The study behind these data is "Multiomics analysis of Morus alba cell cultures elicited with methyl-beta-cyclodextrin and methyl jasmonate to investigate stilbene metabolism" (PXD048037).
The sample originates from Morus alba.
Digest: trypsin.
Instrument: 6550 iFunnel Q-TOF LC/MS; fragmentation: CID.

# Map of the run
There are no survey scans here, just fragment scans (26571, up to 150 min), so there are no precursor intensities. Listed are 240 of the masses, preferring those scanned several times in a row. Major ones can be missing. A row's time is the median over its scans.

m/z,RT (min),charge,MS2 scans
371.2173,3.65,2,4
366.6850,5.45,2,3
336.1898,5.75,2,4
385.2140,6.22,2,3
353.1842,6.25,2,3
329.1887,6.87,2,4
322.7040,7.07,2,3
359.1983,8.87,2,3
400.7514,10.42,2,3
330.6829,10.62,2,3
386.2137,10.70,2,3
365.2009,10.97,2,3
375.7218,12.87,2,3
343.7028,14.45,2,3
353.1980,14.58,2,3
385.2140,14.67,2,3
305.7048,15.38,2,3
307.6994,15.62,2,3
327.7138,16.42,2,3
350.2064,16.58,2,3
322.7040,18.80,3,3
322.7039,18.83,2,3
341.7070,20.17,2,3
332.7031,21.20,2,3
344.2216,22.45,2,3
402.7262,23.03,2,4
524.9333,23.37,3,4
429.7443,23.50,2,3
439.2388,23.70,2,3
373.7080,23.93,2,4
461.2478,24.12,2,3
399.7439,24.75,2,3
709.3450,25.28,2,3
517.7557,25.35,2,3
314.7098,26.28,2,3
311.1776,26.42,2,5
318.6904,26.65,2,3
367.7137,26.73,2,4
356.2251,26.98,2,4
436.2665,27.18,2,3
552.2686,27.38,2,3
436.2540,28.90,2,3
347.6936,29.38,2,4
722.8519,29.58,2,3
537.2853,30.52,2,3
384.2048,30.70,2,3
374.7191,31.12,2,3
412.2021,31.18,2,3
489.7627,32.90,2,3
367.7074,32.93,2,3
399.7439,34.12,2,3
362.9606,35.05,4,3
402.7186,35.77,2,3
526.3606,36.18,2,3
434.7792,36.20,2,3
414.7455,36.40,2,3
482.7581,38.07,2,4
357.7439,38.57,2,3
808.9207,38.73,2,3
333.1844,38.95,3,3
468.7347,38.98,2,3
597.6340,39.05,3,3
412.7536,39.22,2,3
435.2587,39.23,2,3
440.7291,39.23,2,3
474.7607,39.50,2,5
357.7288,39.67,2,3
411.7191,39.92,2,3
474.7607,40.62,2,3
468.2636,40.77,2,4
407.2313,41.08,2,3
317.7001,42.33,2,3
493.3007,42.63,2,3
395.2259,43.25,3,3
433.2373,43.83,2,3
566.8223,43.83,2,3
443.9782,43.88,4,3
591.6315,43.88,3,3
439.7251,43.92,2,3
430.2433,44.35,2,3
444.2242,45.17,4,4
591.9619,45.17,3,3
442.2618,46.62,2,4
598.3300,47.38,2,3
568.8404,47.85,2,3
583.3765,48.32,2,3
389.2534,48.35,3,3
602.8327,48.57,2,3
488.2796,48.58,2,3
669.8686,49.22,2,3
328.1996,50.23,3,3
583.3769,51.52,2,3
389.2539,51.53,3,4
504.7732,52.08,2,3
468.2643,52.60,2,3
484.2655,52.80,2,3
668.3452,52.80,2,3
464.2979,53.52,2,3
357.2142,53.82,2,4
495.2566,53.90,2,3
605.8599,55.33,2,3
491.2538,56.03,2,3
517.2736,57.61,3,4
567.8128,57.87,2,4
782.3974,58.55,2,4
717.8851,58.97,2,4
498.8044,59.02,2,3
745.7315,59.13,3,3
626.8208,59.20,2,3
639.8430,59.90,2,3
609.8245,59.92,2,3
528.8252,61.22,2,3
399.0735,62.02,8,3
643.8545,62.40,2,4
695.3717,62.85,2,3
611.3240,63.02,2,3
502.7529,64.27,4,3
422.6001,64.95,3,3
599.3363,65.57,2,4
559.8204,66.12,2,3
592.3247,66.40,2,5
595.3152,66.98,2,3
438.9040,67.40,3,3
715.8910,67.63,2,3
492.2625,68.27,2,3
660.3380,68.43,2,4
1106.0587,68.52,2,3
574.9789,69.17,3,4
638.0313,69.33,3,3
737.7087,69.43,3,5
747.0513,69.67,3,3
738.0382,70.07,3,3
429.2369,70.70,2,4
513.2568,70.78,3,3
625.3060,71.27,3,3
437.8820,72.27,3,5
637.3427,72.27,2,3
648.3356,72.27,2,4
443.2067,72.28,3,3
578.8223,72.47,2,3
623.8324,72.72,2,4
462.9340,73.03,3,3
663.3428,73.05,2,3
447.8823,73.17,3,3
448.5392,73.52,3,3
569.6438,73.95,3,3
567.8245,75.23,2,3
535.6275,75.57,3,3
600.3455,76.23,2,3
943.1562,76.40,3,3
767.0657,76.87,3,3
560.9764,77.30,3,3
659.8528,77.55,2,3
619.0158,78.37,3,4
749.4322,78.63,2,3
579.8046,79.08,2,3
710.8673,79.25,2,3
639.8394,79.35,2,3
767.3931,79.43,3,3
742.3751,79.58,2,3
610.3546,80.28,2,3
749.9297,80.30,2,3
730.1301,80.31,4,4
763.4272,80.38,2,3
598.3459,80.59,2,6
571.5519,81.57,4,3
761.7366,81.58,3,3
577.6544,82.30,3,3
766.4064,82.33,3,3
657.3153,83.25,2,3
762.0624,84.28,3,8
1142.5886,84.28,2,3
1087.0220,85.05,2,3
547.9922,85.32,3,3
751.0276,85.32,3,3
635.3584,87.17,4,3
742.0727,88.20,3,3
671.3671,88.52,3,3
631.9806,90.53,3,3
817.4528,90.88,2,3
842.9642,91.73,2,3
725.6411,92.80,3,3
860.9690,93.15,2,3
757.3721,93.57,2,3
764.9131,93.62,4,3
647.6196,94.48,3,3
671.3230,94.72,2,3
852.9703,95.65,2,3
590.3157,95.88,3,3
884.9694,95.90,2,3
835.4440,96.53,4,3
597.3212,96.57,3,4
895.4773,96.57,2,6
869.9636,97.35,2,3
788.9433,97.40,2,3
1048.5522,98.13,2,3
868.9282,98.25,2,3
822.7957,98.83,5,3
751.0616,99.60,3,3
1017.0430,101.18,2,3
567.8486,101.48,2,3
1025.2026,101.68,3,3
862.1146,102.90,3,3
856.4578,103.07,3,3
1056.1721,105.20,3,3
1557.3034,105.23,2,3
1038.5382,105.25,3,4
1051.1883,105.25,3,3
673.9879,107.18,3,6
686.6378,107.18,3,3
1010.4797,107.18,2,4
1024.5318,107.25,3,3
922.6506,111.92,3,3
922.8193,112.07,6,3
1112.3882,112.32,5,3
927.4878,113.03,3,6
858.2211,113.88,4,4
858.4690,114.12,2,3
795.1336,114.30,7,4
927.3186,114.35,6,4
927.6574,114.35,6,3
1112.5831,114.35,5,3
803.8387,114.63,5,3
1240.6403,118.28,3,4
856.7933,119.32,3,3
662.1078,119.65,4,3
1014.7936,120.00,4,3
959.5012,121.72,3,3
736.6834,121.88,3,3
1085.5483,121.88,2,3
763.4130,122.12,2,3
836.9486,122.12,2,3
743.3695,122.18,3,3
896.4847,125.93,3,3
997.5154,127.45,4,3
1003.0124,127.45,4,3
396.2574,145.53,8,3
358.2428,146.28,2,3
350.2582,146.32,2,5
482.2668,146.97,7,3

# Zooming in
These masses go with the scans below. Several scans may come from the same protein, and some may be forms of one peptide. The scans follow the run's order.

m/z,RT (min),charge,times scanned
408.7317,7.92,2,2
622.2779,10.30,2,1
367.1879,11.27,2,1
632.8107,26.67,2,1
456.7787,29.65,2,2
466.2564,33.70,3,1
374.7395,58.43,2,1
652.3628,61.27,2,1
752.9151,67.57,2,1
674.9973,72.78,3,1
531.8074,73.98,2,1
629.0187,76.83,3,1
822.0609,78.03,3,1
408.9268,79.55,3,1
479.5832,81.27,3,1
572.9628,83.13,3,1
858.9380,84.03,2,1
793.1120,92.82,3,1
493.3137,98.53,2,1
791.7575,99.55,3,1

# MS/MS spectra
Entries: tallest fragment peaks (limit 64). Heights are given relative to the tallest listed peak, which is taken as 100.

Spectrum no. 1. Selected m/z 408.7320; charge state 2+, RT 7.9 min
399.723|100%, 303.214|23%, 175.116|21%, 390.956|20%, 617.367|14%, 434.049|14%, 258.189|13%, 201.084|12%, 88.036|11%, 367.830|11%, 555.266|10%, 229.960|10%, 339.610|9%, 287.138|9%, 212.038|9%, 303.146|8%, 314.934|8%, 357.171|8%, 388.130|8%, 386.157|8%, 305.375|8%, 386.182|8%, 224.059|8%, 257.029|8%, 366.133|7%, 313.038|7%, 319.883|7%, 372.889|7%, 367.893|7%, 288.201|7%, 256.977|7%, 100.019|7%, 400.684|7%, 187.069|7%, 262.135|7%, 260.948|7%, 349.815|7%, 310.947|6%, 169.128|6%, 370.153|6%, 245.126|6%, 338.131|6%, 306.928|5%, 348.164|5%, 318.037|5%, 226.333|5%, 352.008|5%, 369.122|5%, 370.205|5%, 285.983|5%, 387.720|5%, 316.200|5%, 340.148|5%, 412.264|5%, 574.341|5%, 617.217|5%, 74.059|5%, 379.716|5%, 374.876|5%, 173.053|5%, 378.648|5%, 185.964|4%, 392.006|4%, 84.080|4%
Peaks accounted for:
* 84.080 = immonium K-NH3
* 175.116 = y1
* 187.069 = b2
* 258.189 = y4++
* 303.214 = y2
* 399.723 = prec-H2O++
Shortlist:
* EGDLVKR	0.40
Source protein: ATP synthase subunit alpha (atp1, A0A411GRW3, Morus notabilis), if the peptide is right

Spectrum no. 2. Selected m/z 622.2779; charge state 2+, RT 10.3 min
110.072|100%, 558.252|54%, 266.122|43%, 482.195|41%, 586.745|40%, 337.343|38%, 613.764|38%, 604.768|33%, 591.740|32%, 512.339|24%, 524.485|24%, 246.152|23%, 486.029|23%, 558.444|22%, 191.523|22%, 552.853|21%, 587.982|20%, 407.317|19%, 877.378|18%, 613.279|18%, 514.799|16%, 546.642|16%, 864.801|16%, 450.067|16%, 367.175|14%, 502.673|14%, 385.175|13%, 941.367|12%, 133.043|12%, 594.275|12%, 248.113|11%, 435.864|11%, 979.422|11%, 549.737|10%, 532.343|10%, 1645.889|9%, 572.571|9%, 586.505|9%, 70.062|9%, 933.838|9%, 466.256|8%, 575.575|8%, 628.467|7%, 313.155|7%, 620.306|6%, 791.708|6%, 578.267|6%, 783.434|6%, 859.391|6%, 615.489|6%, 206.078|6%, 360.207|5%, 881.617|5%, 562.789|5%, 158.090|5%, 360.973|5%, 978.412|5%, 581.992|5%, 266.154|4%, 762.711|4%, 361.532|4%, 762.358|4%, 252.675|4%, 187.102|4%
Peaks accounted for:
* 110.072 = immonium H
* 133.043 = immonium C(cam)
* 158.090 = y1-NH3
* 246.152 = y2
* 248.113 = b3-H2O
* 266.122 = b3
* 367.175 = b4
* 482.195 = b5
* 549.737 = y9-NH3++
* 558.252 = y9++
* 586.745 = y10++
* 613.279 = prec-H2O++
* 613.764 = prec-NH3++
* 762.358 = y6
* 877.378 = y7
* 978.412 = y8
Shortlist:
* AGHTDELC[Carbamidomethyl]NAR	0.99
Source protein: acetyl-CoA C-acyltransferase (L484_017921, W9RJR4, Morus notabilis)

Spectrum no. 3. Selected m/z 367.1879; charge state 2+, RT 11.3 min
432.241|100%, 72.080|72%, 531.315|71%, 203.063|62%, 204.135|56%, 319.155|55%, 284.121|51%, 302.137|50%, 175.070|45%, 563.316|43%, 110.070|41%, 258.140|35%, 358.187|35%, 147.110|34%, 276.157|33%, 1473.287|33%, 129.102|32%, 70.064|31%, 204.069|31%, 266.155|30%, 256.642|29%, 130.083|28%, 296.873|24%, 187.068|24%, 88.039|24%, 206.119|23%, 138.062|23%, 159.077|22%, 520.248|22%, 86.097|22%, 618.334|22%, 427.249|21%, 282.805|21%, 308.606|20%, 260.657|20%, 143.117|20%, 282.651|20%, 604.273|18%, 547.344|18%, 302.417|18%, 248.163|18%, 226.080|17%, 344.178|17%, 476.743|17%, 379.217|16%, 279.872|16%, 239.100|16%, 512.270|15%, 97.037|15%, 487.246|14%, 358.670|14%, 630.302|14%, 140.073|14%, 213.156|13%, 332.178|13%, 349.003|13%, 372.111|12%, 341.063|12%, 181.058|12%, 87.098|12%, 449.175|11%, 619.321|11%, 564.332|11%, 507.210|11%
Peaks accounted for:
* 72.080 = immonium V
* 86.097 = immonium L/I
* 88.039 = a1
* 129.102 = y1-H2O
* 130.083 = y1-NH3
* 147.110 = y1
* 175.070 = a2
* 203.063 = b2
* 204.135 = y2
* 213.156 = internal VI
* 266.155 = y5++
* 284.121 = b3-H2O
* 302.137 = b3
* 319.155 = y3
* 358.187 = prec-H2O++
* 358.670 = prec-NH3++
* 432.241 = y4
* 531.315 = y5
* 618.334 = y6
Shortlist:
* DSVIDGK	0.99
Source protein: phosphoribosylformylglycinamidine cyclo-ligase (L484_004901, W9R3S0, Morus notabilis)

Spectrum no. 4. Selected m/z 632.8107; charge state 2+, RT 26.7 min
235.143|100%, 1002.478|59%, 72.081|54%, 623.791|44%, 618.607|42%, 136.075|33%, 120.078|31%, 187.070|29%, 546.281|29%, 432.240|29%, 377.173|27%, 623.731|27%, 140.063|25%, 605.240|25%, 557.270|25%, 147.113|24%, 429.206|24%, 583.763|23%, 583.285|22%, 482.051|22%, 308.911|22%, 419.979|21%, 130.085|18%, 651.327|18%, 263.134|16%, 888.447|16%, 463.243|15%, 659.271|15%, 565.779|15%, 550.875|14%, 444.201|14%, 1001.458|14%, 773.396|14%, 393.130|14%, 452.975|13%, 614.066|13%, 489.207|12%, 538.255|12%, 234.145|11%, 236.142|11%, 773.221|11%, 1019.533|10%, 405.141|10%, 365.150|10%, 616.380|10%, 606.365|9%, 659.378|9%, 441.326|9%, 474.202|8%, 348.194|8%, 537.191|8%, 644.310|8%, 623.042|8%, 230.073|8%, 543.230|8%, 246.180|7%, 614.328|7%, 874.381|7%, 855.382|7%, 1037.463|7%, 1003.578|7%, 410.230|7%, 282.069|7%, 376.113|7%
Peaks accounted for:
* 72.081 = immonium V
* 130.085 = y1-NH3
* 136.075 = immonium Y
* 147.113 = y1
* 235.143 = a2
* 246.180 = y2
* 263.134 = b2
* 377.173 = b3
* 432.240 = y4
* 474.202 = b4-H2O
* 546.281 = y5
* 583.285 = y10++
* 659.378 = y6
* 773.396 = y7
* 888.447 = y8
* 1002.478 = y9
Shortlist:
* VYNDNINGEVK	0.99
Source protein: Single-stranded DNA-binding protein (L484_006897, W9S301, Morus notabilis)

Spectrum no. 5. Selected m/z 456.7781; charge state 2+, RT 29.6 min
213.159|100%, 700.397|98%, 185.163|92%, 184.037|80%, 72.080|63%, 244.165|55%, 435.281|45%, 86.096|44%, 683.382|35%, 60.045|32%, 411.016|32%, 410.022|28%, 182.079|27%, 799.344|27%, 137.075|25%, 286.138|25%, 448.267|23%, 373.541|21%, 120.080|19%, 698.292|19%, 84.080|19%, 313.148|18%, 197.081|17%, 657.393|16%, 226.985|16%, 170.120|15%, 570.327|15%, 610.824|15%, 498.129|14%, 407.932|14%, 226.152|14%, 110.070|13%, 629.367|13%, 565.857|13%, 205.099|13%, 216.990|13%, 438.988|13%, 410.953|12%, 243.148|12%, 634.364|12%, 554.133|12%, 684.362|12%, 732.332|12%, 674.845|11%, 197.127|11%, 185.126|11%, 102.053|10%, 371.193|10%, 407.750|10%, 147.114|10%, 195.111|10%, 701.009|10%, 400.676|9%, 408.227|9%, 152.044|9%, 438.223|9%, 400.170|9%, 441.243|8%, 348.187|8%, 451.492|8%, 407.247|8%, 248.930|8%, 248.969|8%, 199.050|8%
Peaks accounted for:
* 72.080 = immonium V
* 84.080 = immonium K-NH3
* 86.096 = immonium L/I
* 147.114 = y1
* 185.163 = a2
* 213.159 = b2
* 243.148 = internal AK[Carbamyl]
* 244.165 = y2
* 407.247 = y7++
* 441.243 = y4-NH3
* 448.267 = prec-NH3++
* 570.327 = b5
* 629.367 = y5
* 683.382 = y6-NH3
* 700.397 = y6
Shortlist:
* VLAK[Carbamyl]DVPK	0.90
Source protein: mitochondrial processing peptidase (L484_021009, W9QID6, Morus notabilis)

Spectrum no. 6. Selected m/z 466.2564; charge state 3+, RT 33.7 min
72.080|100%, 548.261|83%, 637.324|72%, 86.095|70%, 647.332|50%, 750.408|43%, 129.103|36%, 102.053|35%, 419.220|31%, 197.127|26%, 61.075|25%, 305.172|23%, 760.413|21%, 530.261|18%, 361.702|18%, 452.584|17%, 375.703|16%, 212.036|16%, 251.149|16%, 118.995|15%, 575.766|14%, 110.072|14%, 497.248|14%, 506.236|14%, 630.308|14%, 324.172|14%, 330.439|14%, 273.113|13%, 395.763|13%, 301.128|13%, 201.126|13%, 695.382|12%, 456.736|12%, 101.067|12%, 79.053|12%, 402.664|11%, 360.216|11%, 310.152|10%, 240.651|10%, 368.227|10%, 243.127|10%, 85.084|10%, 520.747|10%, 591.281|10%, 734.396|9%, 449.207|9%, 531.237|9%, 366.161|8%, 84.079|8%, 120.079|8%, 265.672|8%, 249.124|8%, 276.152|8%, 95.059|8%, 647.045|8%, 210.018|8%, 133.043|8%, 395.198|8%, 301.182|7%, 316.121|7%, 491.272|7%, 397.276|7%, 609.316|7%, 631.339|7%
Peaks accounted for:
* 72.080 = immonium V
* 84.079 = immonium K-NH3
* 86.095 = immonium L/I
* 102.053 = immonium E
* 110.072 = immonium H
* 129.103 = y1-H2O
* 251.149 = b2
* 324.172 = y6++
* 375.703 = b7++
* 395.198 = internal HGTV
* 419.220 = y4
* 531.237 = y5-NH3
* 548.261 = y5
* 630.308 = y6-NH3
* 637.324 = b6
* 647.332 = y6
* 750.408 = b7
* 760.413 = y7
Shortlist:
* LHGTVELVESGQK	0.90
Source protein: DUF642 domain-containing protein (L484_021680, W9S6P4, Morus notabilis)

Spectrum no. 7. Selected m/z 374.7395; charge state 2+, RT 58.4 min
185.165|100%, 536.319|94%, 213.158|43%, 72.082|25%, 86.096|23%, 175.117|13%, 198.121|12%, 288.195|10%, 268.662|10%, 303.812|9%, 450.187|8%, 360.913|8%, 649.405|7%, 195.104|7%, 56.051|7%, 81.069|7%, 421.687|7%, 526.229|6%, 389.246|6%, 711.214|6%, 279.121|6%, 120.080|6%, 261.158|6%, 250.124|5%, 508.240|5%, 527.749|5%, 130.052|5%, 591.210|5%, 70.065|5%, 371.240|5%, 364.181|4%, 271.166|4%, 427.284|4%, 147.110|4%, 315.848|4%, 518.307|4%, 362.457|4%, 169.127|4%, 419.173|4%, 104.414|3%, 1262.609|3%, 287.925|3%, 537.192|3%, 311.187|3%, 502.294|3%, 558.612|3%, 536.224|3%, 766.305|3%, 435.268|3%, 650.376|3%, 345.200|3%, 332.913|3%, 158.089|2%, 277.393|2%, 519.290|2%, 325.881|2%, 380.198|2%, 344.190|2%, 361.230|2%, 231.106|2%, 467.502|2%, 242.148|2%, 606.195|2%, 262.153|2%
Peaks accounted for: nothing assigned
Shortlist: not identified

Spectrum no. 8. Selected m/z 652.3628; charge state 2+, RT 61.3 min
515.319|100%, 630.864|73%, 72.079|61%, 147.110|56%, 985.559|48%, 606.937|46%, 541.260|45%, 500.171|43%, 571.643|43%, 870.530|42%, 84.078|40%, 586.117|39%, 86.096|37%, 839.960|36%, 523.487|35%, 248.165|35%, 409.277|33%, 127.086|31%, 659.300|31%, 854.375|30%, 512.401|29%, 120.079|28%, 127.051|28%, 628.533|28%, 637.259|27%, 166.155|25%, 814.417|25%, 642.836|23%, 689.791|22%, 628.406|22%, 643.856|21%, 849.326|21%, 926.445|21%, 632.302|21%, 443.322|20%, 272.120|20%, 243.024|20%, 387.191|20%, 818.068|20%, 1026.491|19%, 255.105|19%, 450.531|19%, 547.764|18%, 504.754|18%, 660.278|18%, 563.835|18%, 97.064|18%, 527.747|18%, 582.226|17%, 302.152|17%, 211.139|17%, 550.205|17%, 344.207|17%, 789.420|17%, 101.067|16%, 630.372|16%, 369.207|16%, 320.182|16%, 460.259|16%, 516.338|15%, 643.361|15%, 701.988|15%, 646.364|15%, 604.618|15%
Peaks accounted for:
* 72.079 = immonium V
* 86.096 = immonium L/I
* 120.079 = immonium F
* 147.110 = y1
* 248.165 = y2
* 302.152 = b2-NH3
* 515.319 = y5
* 628.406 = y6
* 643.361 = prec-H2O++
* 643.856 = prec-NH3++
* 659.300 = b5-NH3
* 789.420 = b6
* 870.530 = y8
* 985.559 = y9
Shortlist:
* FK[Carbamyl]DEIIPVATK	0.90
Source protein: acetyl-CoA C-acyltransferase (L484_017921, W9RJR4, Morus notabilis)

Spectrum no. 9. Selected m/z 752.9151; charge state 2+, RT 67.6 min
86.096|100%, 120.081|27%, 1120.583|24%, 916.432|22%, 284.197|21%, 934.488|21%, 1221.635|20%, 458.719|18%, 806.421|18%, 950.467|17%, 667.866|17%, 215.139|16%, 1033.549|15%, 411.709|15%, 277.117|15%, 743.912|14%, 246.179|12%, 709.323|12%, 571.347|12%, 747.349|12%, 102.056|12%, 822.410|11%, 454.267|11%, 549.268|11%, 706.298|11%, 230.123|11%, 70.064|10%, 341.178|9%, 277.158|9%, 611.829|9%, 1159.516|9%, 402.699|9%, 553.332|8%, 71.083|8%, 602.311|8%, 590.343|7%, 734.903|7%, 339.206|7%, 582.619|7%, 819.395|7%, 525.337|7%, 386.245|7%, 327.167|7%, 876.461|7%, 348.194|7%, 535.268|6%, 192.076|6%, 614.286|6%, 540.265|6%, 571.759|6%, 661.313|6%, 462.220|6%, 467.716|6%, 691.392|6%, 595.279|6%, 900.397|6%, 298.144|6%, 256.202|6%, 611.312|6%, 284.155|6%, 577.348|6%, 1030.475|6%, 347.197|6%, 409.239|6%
Peaks accounted for:
* 86.096 = immonium L/I
* 215.139 = internal IT
* 246.179 = y2
* 256.202 = a3
* 284.197 = b3
* 454.267 = b5-H2O
* 553.332 = b6-H2O
* 571.347 = b6
* 590.343 = y6
* 602.311 = y12-H2O++
* 611.312 = y12++
* 667.866 = y13++
* 691.392 = y7
* 743.912 = prec-H2O++
* 806.421 = y8
* 934.488 = y9
* 1033.549 = y10
* 1120.583 = y11
* 1221.635 = y12
Shortlist:
* GLITSVQDTASSVVK	0.99
Source protein: Plastid-lipid-associated protein (L484_014140, W9R965, Morus notabilis)
Probably co-isolated: AHAESVNLQFENPLDEDTAR, charge 3, m/z 752.69; its peaks: b6 595.279, y6 706.298, b7 709.323, b8 822.410, y8 916.432, b9 950.467, y9 1030.475, y10 1159.516

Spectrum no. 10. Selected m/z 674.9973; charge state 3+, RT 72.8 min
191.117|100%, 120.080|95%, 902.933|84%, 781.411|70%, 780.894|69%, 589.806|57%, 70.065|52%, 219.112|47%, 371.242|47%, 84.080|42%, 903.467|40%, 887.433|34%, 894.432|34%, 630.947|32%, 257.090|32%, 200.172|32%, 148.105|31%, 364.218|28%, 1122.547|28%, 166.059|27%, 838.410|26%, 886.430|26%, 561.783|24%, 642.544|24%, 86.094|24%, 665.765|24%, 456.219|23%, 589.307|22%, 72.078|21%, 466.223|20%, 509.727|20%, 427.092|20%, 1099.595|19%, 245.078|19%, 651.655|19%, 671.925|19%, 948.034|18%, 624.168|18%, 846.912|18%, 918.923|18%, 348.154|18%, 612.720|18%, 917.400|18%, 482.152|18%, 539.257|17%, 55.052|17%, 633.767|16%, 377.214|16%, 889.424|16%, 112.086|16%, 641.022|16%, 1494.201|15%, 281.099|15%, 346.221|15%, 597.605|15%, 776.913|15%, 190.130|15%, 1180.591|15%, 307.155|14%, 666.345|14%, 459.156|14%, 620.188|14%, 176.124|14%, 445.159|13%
Peaks accounted for:
* 70.065 = immonium P
* 72.078 = immonium V
* 86.094 = immonium L/I
* 112.086 = immonium R-NH3
* 120.080 = immonium F
* 191.117 = a2
* 219.112 = b2
* 348.154 = b3
* 371.242 = y3
* 561.783 = y10++
* 666.345 = y12-NH3++
* 780.894 = y14++
* 838.410 = y15++
* 886.430 = y8
* 894.432 = y16-NH3++
* 902.933 = y16++
* 1122.547 = y10
Shortlist:
* AFEDPDIIHVDDAVDPVR	0.90
Source protein: Obg-like ATPase 1 (L484_025998, W9R7J9, Morus notabilis)

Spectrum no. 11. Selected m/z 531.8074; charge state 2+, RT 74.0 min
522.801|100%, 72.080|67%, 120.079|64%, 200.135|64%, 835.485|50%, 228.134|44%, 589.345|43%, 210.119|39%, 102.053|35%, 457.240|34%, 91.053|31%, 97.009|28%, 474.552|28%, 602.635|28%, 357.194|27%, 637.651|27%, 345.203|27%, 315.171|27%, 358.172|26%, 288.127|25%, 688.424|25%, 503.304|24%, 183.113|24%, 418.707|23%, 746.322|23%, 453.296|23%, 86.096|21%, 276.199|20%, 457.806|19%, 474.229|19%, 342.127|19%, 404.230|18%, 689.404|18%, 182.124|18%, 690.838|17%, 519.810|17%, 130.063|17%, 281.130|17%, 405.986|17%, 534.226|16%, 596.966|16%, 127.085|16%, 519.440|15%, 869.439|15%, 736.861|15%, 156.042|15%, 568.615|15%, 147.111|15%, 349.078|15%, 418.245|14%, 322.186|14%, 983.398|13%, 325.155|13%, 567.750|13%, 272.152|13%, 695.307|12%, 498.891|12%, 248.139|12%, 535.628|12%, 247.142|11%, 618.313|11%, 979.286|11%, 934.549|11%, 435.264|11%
Peaks accounted for:
* 72.080 = immonium V
* 86.096 = immonium L/I
* 120.079 = immonium F
* 228.134 = b2
* 357.194 = b3-H2O
* 358.172 = b3-NH3
* 418.245 = y7++
* 457.240 = b4-NH3
* 522.801 = prec-H2O++
* 589.345 = y5
* 835.485 = y7
* 934.549 = y8
Shortlist:
* QVFVGPFLR	0.98
Source protein: Polyadenylate-binding protein (L484_027495, W9RY32, Morus notabilis)

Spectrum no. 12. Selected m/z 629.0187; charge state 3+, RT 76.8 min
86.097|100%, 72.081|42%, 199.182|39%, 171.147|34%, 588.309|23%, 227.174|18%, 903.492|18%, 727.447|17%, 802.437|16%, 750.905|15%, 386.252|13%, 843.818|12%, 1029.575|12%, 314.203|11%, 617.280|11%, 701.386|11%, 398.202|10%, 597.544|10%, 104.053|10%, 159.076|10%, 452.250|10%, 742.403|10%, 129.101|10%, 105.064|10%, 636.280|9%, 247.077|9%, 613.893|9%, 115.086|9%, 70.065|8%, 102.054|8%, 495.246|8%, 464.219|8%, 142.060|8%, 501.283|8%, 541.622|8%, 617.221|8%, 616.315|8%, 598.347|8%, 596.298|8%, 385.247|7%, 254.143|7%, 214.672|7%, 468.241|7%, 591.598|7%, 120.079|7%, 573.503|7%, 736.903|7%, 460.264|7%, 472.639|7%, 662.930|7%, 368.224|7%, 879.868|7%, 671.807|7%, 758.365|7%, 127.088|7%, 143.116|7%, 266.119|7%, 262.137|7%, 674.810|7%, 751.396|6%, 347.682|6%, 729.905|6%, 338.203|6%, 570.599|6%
Peaks accounted for:
* 70.065 = immonium P
* 72.081 = immonium V
* 86.097 = immonium L/I
* 102.054 = immonium E
* 159.076 = internal SA
* 199.182 = a2
* 227.174 = b2
* 314.203 = b3
* 385.247 = b4
* 452.250 = y8++
* 588.309 = y5
* 701.386 = y6
* 742.403 = y13-NH3++
* 750.905 = y13++
* 802.437 = y7
* 903.492 = y8
Shortlist:
* ILSAPETK[Carbamyl]VTTLENGLR	0.40
Source protein: mitochondrial processing peptidase (L484_021009, W9QID6, Morus notabilis), if the peptide is right

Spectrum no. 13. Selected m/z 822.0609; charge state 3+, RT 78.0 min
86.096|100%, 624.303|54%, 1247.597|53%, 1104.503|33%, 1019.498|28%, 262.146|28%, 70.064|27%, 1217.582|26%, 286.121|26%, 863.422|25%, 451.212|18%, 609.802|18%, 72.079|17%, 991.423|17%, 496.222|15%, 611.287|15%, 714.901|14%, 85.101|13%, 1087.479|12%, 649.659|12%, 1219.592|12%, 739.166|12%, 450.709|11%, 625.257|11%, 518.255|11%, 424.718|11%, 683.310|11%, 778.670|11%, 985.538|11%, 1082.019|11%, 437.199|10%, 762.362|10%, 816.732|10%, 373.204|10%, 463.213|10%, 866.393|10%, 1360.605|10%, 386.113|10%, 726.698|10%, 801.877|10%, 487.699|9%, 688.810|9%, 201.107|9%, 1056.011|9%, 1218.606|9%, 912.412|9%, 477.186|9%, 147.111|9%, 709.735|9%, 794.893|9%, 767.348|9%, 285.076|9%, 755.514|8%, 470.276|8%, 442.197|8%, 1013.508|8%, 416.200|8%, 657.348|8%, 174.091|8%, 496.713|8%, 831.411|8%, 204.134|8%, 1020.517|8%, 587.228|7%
Peaks accounted for:
* 70.064 = immonium P
* 72.079 = immonium V
* 86.096 = immonium L/I
* 262.146 = y2
* 286.121 = internal PMG
* 442.197 = internal QAQN
* 518.255 = b4
* 624.303 = y12++
* 762.362 = y7
* 831.411 = b7
* 863.422 = y8
* 991.423 = b8
* 1019.498 = y10
* 1087.479 = b9-NH3
* 1104.503 = b9
* 1217.582 = b10
* 1247.597 = y12
Shortlist:
* IFEQAQNC[Carbamidomethyl]LLPMGVTSENVASR	0.90
Source protein: acetyl-CoA C-acyltransferase (L484_017921, W9RJR4, Morus notabilis)

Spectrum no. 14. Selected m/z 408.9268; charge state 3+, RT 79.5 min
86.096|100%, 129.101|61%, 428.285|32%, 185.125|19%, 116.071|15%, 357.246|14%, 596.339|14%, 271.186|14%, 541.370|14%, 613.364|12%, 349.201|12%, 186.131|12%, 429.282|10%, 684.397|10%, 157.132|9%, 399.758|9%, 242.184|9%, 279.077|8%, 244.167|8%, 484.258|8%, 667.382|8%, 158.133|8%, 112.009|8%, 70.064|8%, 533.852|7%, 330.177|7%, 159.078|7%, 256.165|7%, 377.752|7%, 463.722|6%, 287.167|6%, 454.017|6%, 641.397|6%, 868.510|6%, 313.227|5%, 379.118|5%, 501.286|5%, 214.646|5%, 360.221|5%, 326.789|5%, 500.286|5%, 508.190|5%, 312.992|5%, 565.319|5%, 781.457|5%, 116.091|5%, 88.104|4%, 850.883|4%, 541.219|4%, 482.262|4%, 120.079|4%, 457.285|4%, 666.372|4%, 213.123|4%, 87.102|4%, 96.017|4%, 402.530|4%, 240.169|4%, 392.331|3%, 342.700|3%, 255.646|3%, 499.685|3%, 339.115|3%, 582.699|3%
Peaks accounted for:
* 70.064 = immonium P
* 86.096 = immonium L/I
* 129.101 = b2++
* 214.646 = y4++
* 240.169 = b2-NH3
* 271.186 = y5++
* 342.700 = b7++
* 428.285 = y4
* 541.370 = y5
* 667.382 = b7-NH3
* 684.397 = b7
Shortlist:
* KKGSSPVLIPAK	0.75
Source protein: Uncharacterized protein (L484_006011, W9QLI7, Morus notabilis), if the peptide is right

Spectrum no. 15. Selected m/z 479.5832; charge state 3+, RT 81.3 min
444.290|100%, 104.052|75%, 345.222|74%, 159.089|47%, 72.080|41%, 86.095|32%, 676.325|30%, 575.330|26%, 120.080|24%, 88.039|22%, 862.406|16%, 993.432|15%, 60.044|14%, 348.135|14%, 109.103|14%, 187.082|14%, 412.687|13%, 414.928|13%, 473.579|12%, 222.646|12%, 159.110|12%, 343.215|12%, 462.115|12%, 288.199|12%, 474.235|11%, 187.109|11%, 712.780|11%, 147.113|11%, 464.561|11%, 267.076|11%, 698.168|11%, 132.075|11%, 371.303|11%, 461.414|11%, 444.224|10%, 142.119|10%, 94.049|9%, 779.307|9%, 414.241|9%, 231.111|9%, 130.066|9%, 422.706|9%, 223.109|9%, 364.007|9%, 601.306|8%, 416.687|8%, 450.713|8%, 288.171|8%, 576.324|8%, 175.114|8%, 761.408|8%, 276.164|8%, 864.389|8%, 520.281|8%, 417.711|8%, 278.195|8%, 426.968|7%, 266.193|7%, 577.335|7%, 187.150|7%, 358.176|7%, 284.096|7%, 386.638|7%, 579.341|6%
Peaks accounted for:
* 72.080 = immonium V
* 86.095 = immonium L/I
* 88.039 = immonium D
* 104.052 = immonium M
* 120.080 = immonium F
* 159.089 = immonium W
* 222.646 = y4++
* 288.171 = y5++
* 288.199 = y2
* 345.222 = y3
* 422.706 = b7-H2O++
* 444.290 = y4
* 473.579 = prec-H2O+++
* 575.330 = y5
* 676.325 = b6
* 761.408 = y6
* 862.406 = b7
Shortlist:
* KGEVFDWMVGIR	0.99
Source protein: IAA-amino acid hydrolase ILR1-like 4 (L484_008120, W9QMT6, Morus notabilis)

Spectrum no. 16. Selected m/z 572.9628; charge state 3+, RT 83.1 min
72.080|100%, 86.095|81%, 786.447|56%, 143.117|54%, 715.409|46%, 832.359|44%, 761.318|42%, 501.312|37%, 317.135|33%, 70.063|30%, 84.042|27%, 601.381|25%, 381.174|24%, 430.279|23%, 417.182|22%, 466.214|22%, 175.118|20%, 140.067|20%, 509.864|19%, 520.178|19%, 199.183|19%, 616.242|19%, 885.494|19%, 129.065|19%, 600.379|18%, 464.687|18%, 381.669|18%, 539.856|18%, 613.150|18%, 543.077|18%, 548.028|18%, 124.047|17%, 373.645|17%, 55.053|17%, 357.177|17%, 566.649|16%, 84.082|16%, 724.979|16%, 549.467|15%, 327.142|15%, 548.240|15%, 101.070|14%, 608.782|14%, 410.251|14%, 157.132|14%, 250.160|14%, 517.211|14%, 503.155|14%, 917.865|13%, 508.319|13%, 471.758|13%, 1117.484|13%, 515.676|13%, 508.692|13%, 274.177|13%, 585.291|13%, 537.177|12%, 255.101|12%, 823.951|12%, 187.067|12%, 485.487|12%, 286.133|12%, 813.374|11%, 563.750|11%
Peaks accounted for:
* 72.080 = immonium V
* 86.095 = immonium L/I
* 101.070 = a1
* 175.118 = y1
* 357.177 = internal AVAD
* 430.279 = y4
* 501.312 = y5
* 503.155 = b5-NH3
* 520.178 = b5
* 600.379 = y6
* 616.242 = b6-NH3
* 715.409 = y7
* 761.318 = b7
* 786.447 = y8
* 832.359 = b8
* 885.494 = y9
* 1117.484 = b11
Shortlist:
* QC[Carbamidomethyl]SSGLQAVADVAAAIR	0.99
Source protein: acetyl-CoA C-acyltransferase (L484_017921, W9RJR4, Morus notabilis)

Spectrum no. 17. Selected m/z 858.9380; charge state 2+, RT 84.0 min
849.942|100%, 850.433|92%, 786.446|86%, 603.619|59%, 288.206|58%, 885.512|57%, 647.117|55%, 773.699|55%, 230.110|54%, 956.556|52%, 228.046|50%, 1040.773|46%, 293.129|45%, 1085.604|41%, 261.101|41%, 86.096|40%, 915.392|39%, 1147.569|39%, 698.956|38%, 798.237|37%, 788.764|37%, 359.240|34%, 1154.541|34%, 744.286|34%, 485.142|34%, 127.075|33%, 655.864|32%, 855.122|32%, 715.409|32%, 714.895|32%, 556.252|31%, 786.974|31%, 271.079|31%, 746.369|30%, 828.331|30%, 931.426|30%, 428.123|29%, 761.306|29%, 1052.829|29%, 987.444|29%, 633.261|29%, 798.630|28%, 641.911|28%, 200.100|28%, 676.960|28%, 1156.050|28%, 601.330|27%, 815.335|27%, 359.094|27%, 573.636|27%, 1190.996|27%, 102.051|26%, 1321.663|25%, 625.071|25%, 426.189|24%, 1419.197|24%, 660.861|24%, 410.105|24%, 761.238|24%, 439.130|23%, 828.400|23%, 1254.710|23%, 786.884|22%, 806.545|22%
Same neutral mass as scan 16, at another charge. Recurring here: scan 16's y7, y8 and y9.
Peaks accounted for:
* 86.096 = immonium L/I
* 261.101 = a2
* 288.206 = y2
* 359.240 = y3
* 633.261 = b6
* 714.895 = y15++
* 715.409 = y7
* 744.286 = b7-NH3
* 786.446 = y8
* 815.335 = b8-NH3
* 849.942 = prec-H2O++
* 850.433 = prec-NH3++
* 885.512 = y9
* 931.426 = b9
* 956.556 = y10
* 1254.710 = y13
Shortlist:
* QC[Carbamidomethyl]SSGLQAVADVAAAIR	0.99
Source protein: acetyl-CoA C-acyltransferase (L484_017921, W9RJR4, Morus notabilis)

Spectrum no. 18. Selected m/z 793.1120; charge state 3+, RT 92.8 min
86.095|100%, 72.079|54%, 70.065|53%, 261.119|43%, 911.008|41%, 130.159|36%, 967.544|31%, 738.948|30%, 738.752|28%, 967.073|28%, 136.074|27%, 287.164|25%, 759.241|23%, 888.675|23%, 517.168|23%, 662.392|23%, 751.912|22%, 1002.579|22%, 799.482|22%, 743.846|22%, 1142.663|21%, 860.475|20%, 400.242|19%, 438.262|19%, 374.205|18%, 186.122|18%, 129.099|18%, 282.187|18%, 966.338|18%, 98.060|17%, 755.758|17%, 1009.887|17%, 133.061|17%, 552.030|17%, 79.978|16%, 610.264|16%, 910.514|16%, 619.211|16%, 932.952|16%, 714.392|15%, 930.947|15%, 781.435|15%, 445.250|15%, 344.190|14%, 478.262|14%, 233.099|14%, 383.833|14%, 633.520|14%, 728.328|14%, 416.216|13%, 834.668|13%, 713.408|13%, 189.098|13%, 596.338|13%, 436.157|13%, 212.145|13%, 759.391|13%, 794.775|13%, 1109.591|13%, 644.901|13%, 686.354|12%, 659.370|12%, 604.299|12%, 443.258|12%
Peaks accounted for:
* 70.065 = immonium P
* 72.079 = immonium V
* 86.095 = immonium L/I
* 136.074 = immonium Y
* 261.119 = b2
* 344.190 = internal GTGK
* 374.205 = b3
* 400.242 = y7++
* 445.250 = b4
* 659.370 = b6
* 738.752 = y22+++
* 799.482 = y7
* 910.514 = y18++
* 1002.579 = y20++
* 1142.663 = y11
Shortlist:
* YPLAITGVTGYVGTGKPPFVAIR	0.90
Source protein: IAA-amino acid hydrolase ILR1-like 4 (L484_008120, W9QMT6, Morus notabilis)

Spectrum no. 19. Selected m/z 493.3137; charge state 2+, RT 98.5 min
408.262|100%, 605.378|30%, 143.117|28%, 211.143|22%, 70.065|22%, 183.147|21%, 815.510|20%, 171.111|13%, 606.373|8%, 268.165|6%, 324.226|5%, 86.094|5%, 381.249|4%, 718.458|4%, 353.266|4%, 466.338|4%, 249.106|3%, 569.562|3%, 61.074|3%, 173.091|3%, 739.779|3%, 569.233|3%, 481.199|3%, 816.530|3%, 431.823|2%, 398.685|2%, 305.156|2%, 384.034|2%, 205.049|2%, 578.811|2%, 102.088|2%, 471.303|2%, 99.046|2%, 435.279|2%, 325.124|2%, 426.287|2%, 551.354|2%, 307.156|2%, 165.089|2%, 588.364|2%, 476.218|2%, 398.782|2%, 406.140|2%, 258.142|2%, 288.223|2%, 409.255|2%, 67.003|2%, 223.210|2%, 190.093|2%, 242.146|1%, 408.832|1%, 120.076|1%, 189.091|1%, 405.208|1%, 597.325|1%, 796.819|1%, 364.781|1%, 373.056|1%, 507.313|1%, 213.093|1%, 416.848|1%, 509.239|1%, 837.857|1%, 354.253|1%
Peaks accounted for:
* 70.065 = immonium P
* 86.094 = immonium L/I
* 143.117 = a2
* 171.111 = b2
* 211.143 = internal LP
* 268.165 = b3
* 305.156 = y2-NH3
* 324.226 = internal LPI
* 381.249 = b4
* 408.262 = y7++
* 435.279 = y3
* 551.354 = b6
* 605.378 = y5
* 718.458 = y6
* 815.510 = y7
Shortlist:
* GLPILGIFR	0.95
Source protein: acetyl-CoA C-acyltransferase (L484_017921, W9RJR4, Morus notabilis)

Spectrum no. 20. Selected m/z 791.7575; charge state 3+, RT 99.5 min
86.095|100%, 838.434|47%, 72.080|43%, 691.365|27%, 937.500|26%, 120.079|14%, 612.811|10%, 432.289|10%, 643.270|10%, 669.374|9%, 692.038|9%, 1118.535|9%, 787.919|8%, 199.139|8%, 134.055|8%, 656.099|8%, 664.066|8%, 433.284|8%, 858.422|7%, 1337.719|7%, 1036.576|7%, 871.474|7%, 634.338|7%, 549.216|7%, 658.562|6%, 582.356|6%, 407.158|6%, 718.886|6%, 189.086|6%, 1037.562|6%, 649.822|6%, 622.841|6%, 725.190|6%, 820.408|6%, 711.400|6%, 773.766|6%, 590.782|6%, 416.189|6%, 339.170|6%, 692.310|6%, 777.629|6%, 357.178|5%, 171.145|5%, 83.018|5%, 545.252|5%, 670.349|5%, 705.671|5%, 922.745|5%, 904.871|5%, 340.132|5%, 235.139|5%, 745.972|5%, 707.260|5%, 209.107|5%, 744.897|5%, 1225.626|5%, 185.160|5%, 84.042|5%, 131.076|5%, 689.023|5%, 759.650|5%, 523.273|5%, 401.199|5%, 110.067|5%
Peaks accounted for:
* 72.080 = immonium V
* 86.095 = immonium L/I
* 120.079 = immonium F
* 339.170 = internal NLE-H2O
* 357.178 = internal NLE
* 407.158 = internal FGSD
* 432.289 = y4
* 582.356 = b6
* 634.338 = y6
* 691.365 = y7
* 711.400 = b7
* 820.408 = y8-H2O
* 838.434 = y8
* 937.500 = y9
* 1036.576 = y10
* 1337.719 = b13
Shortlist:
* GIALNLENENVGIVVFGSDTAIK	0.90
Source protein: ATP synthase subunit alpha (atp1, A0A411GRW3, Morus notabilis)

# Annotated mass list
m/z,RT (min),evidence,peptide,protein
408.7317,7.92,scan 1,EGDLVKR (only a guess),"atp1, if the peptide is right"
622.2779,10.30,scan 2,AGHTDELC[Carbamidomethyl]NAR,acetyl-CoA C-acyltransferase (W9RJR4)
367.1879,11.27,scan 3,DSVIDGK,phosphoribosylformylglycinamidine cyclo-ligase (W9R3S0)
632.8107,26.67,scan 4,VYNDNINGEVK,Single-stranded DNA-binding protein (W9S301)
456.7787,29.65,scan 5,VLAK[Carbamyl]DVPK,mitochondrial processing peptidase (W9QID6)
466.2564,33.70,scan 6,LHGTVELVESGQK,DUF642 domain-containing protein (W9S6P4)
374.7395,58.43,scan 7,unknown,-
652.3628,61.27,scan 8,FK[Carbamyl]DEIIPVATK,acetyl-CoA C-acyltransferase (W9RJR4)
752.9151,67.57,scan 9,GLITSVQDTASSVVK,Plastid-lipid-associated protein (W9R965)
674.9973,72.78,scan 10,AFEDPDIIHVDDAVDPVR,Obg-like ATPase 1 (W9R7J9)
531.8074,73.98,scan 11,QVFVGPFLR,Polyadenylate-binding protein (W9RY32)
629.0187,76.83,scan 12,ILSAPETK[Carbamyl]VTTLENGLR (only a guess),"mitochondrial processing peptidase (W9QID6), if the peptide is right"
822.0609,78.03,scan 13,IFEQAQNC[Carbamidomethyl]LLPMGVTSENVASR,acetyl-CoA C-acyltransferase (W9RJR4)
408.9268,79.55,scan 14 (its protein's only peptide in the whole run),KKGSSPVLIPAK (uncertain),"Uncharacterized protein (W9QLI7), if the peptide is right (rests on one peptide)"
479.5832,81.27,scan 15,KGEVFDWMVGIR,IAA-amino acid hydrolase ILR1-like 4 (W9QMT6)
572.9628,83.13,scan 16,QC[Carbamidomethyl]SSGLQAVADVAAAIR,acetyl-CoA C-acyltransferase (W9RJR4)
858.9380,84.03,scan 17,QC[Carbamidomethyl]SSGLQAVADVAAAIR,acetyl-CoA C-acyltransferase (W9RJR4)
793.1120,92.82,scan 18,YPLAITGVTGYVGTGKPPFVAIR,IAA-amino acid hydrolase ILR1-like 4 (W9QMT6)
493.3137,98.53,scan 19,GLPILGIFR,acetyl-CoA C-acyltransferase (W9RJR4)
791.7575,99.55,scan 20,GIALNLENENVGIVVFGSDTAIK,atp1

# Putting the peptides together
- Scans 2, 8, 13, 16, 17 and 19: 5 peptides of acetyl-CoA C-acyltransferase (L484_017921, W9RJR4, Morus notabilis). These scans cover residues 139-155, 187-208, 236-246, 315-323 and 441-451 of its 464 residues.
- Scans 15 and 18: 2 peptides of IAA-amino acid hydrolase ILR1-like 4 (L484_008120, W9QMT6, Morus notabilis). These scans cover residues 45-56 and 89-111 of its 445 residues.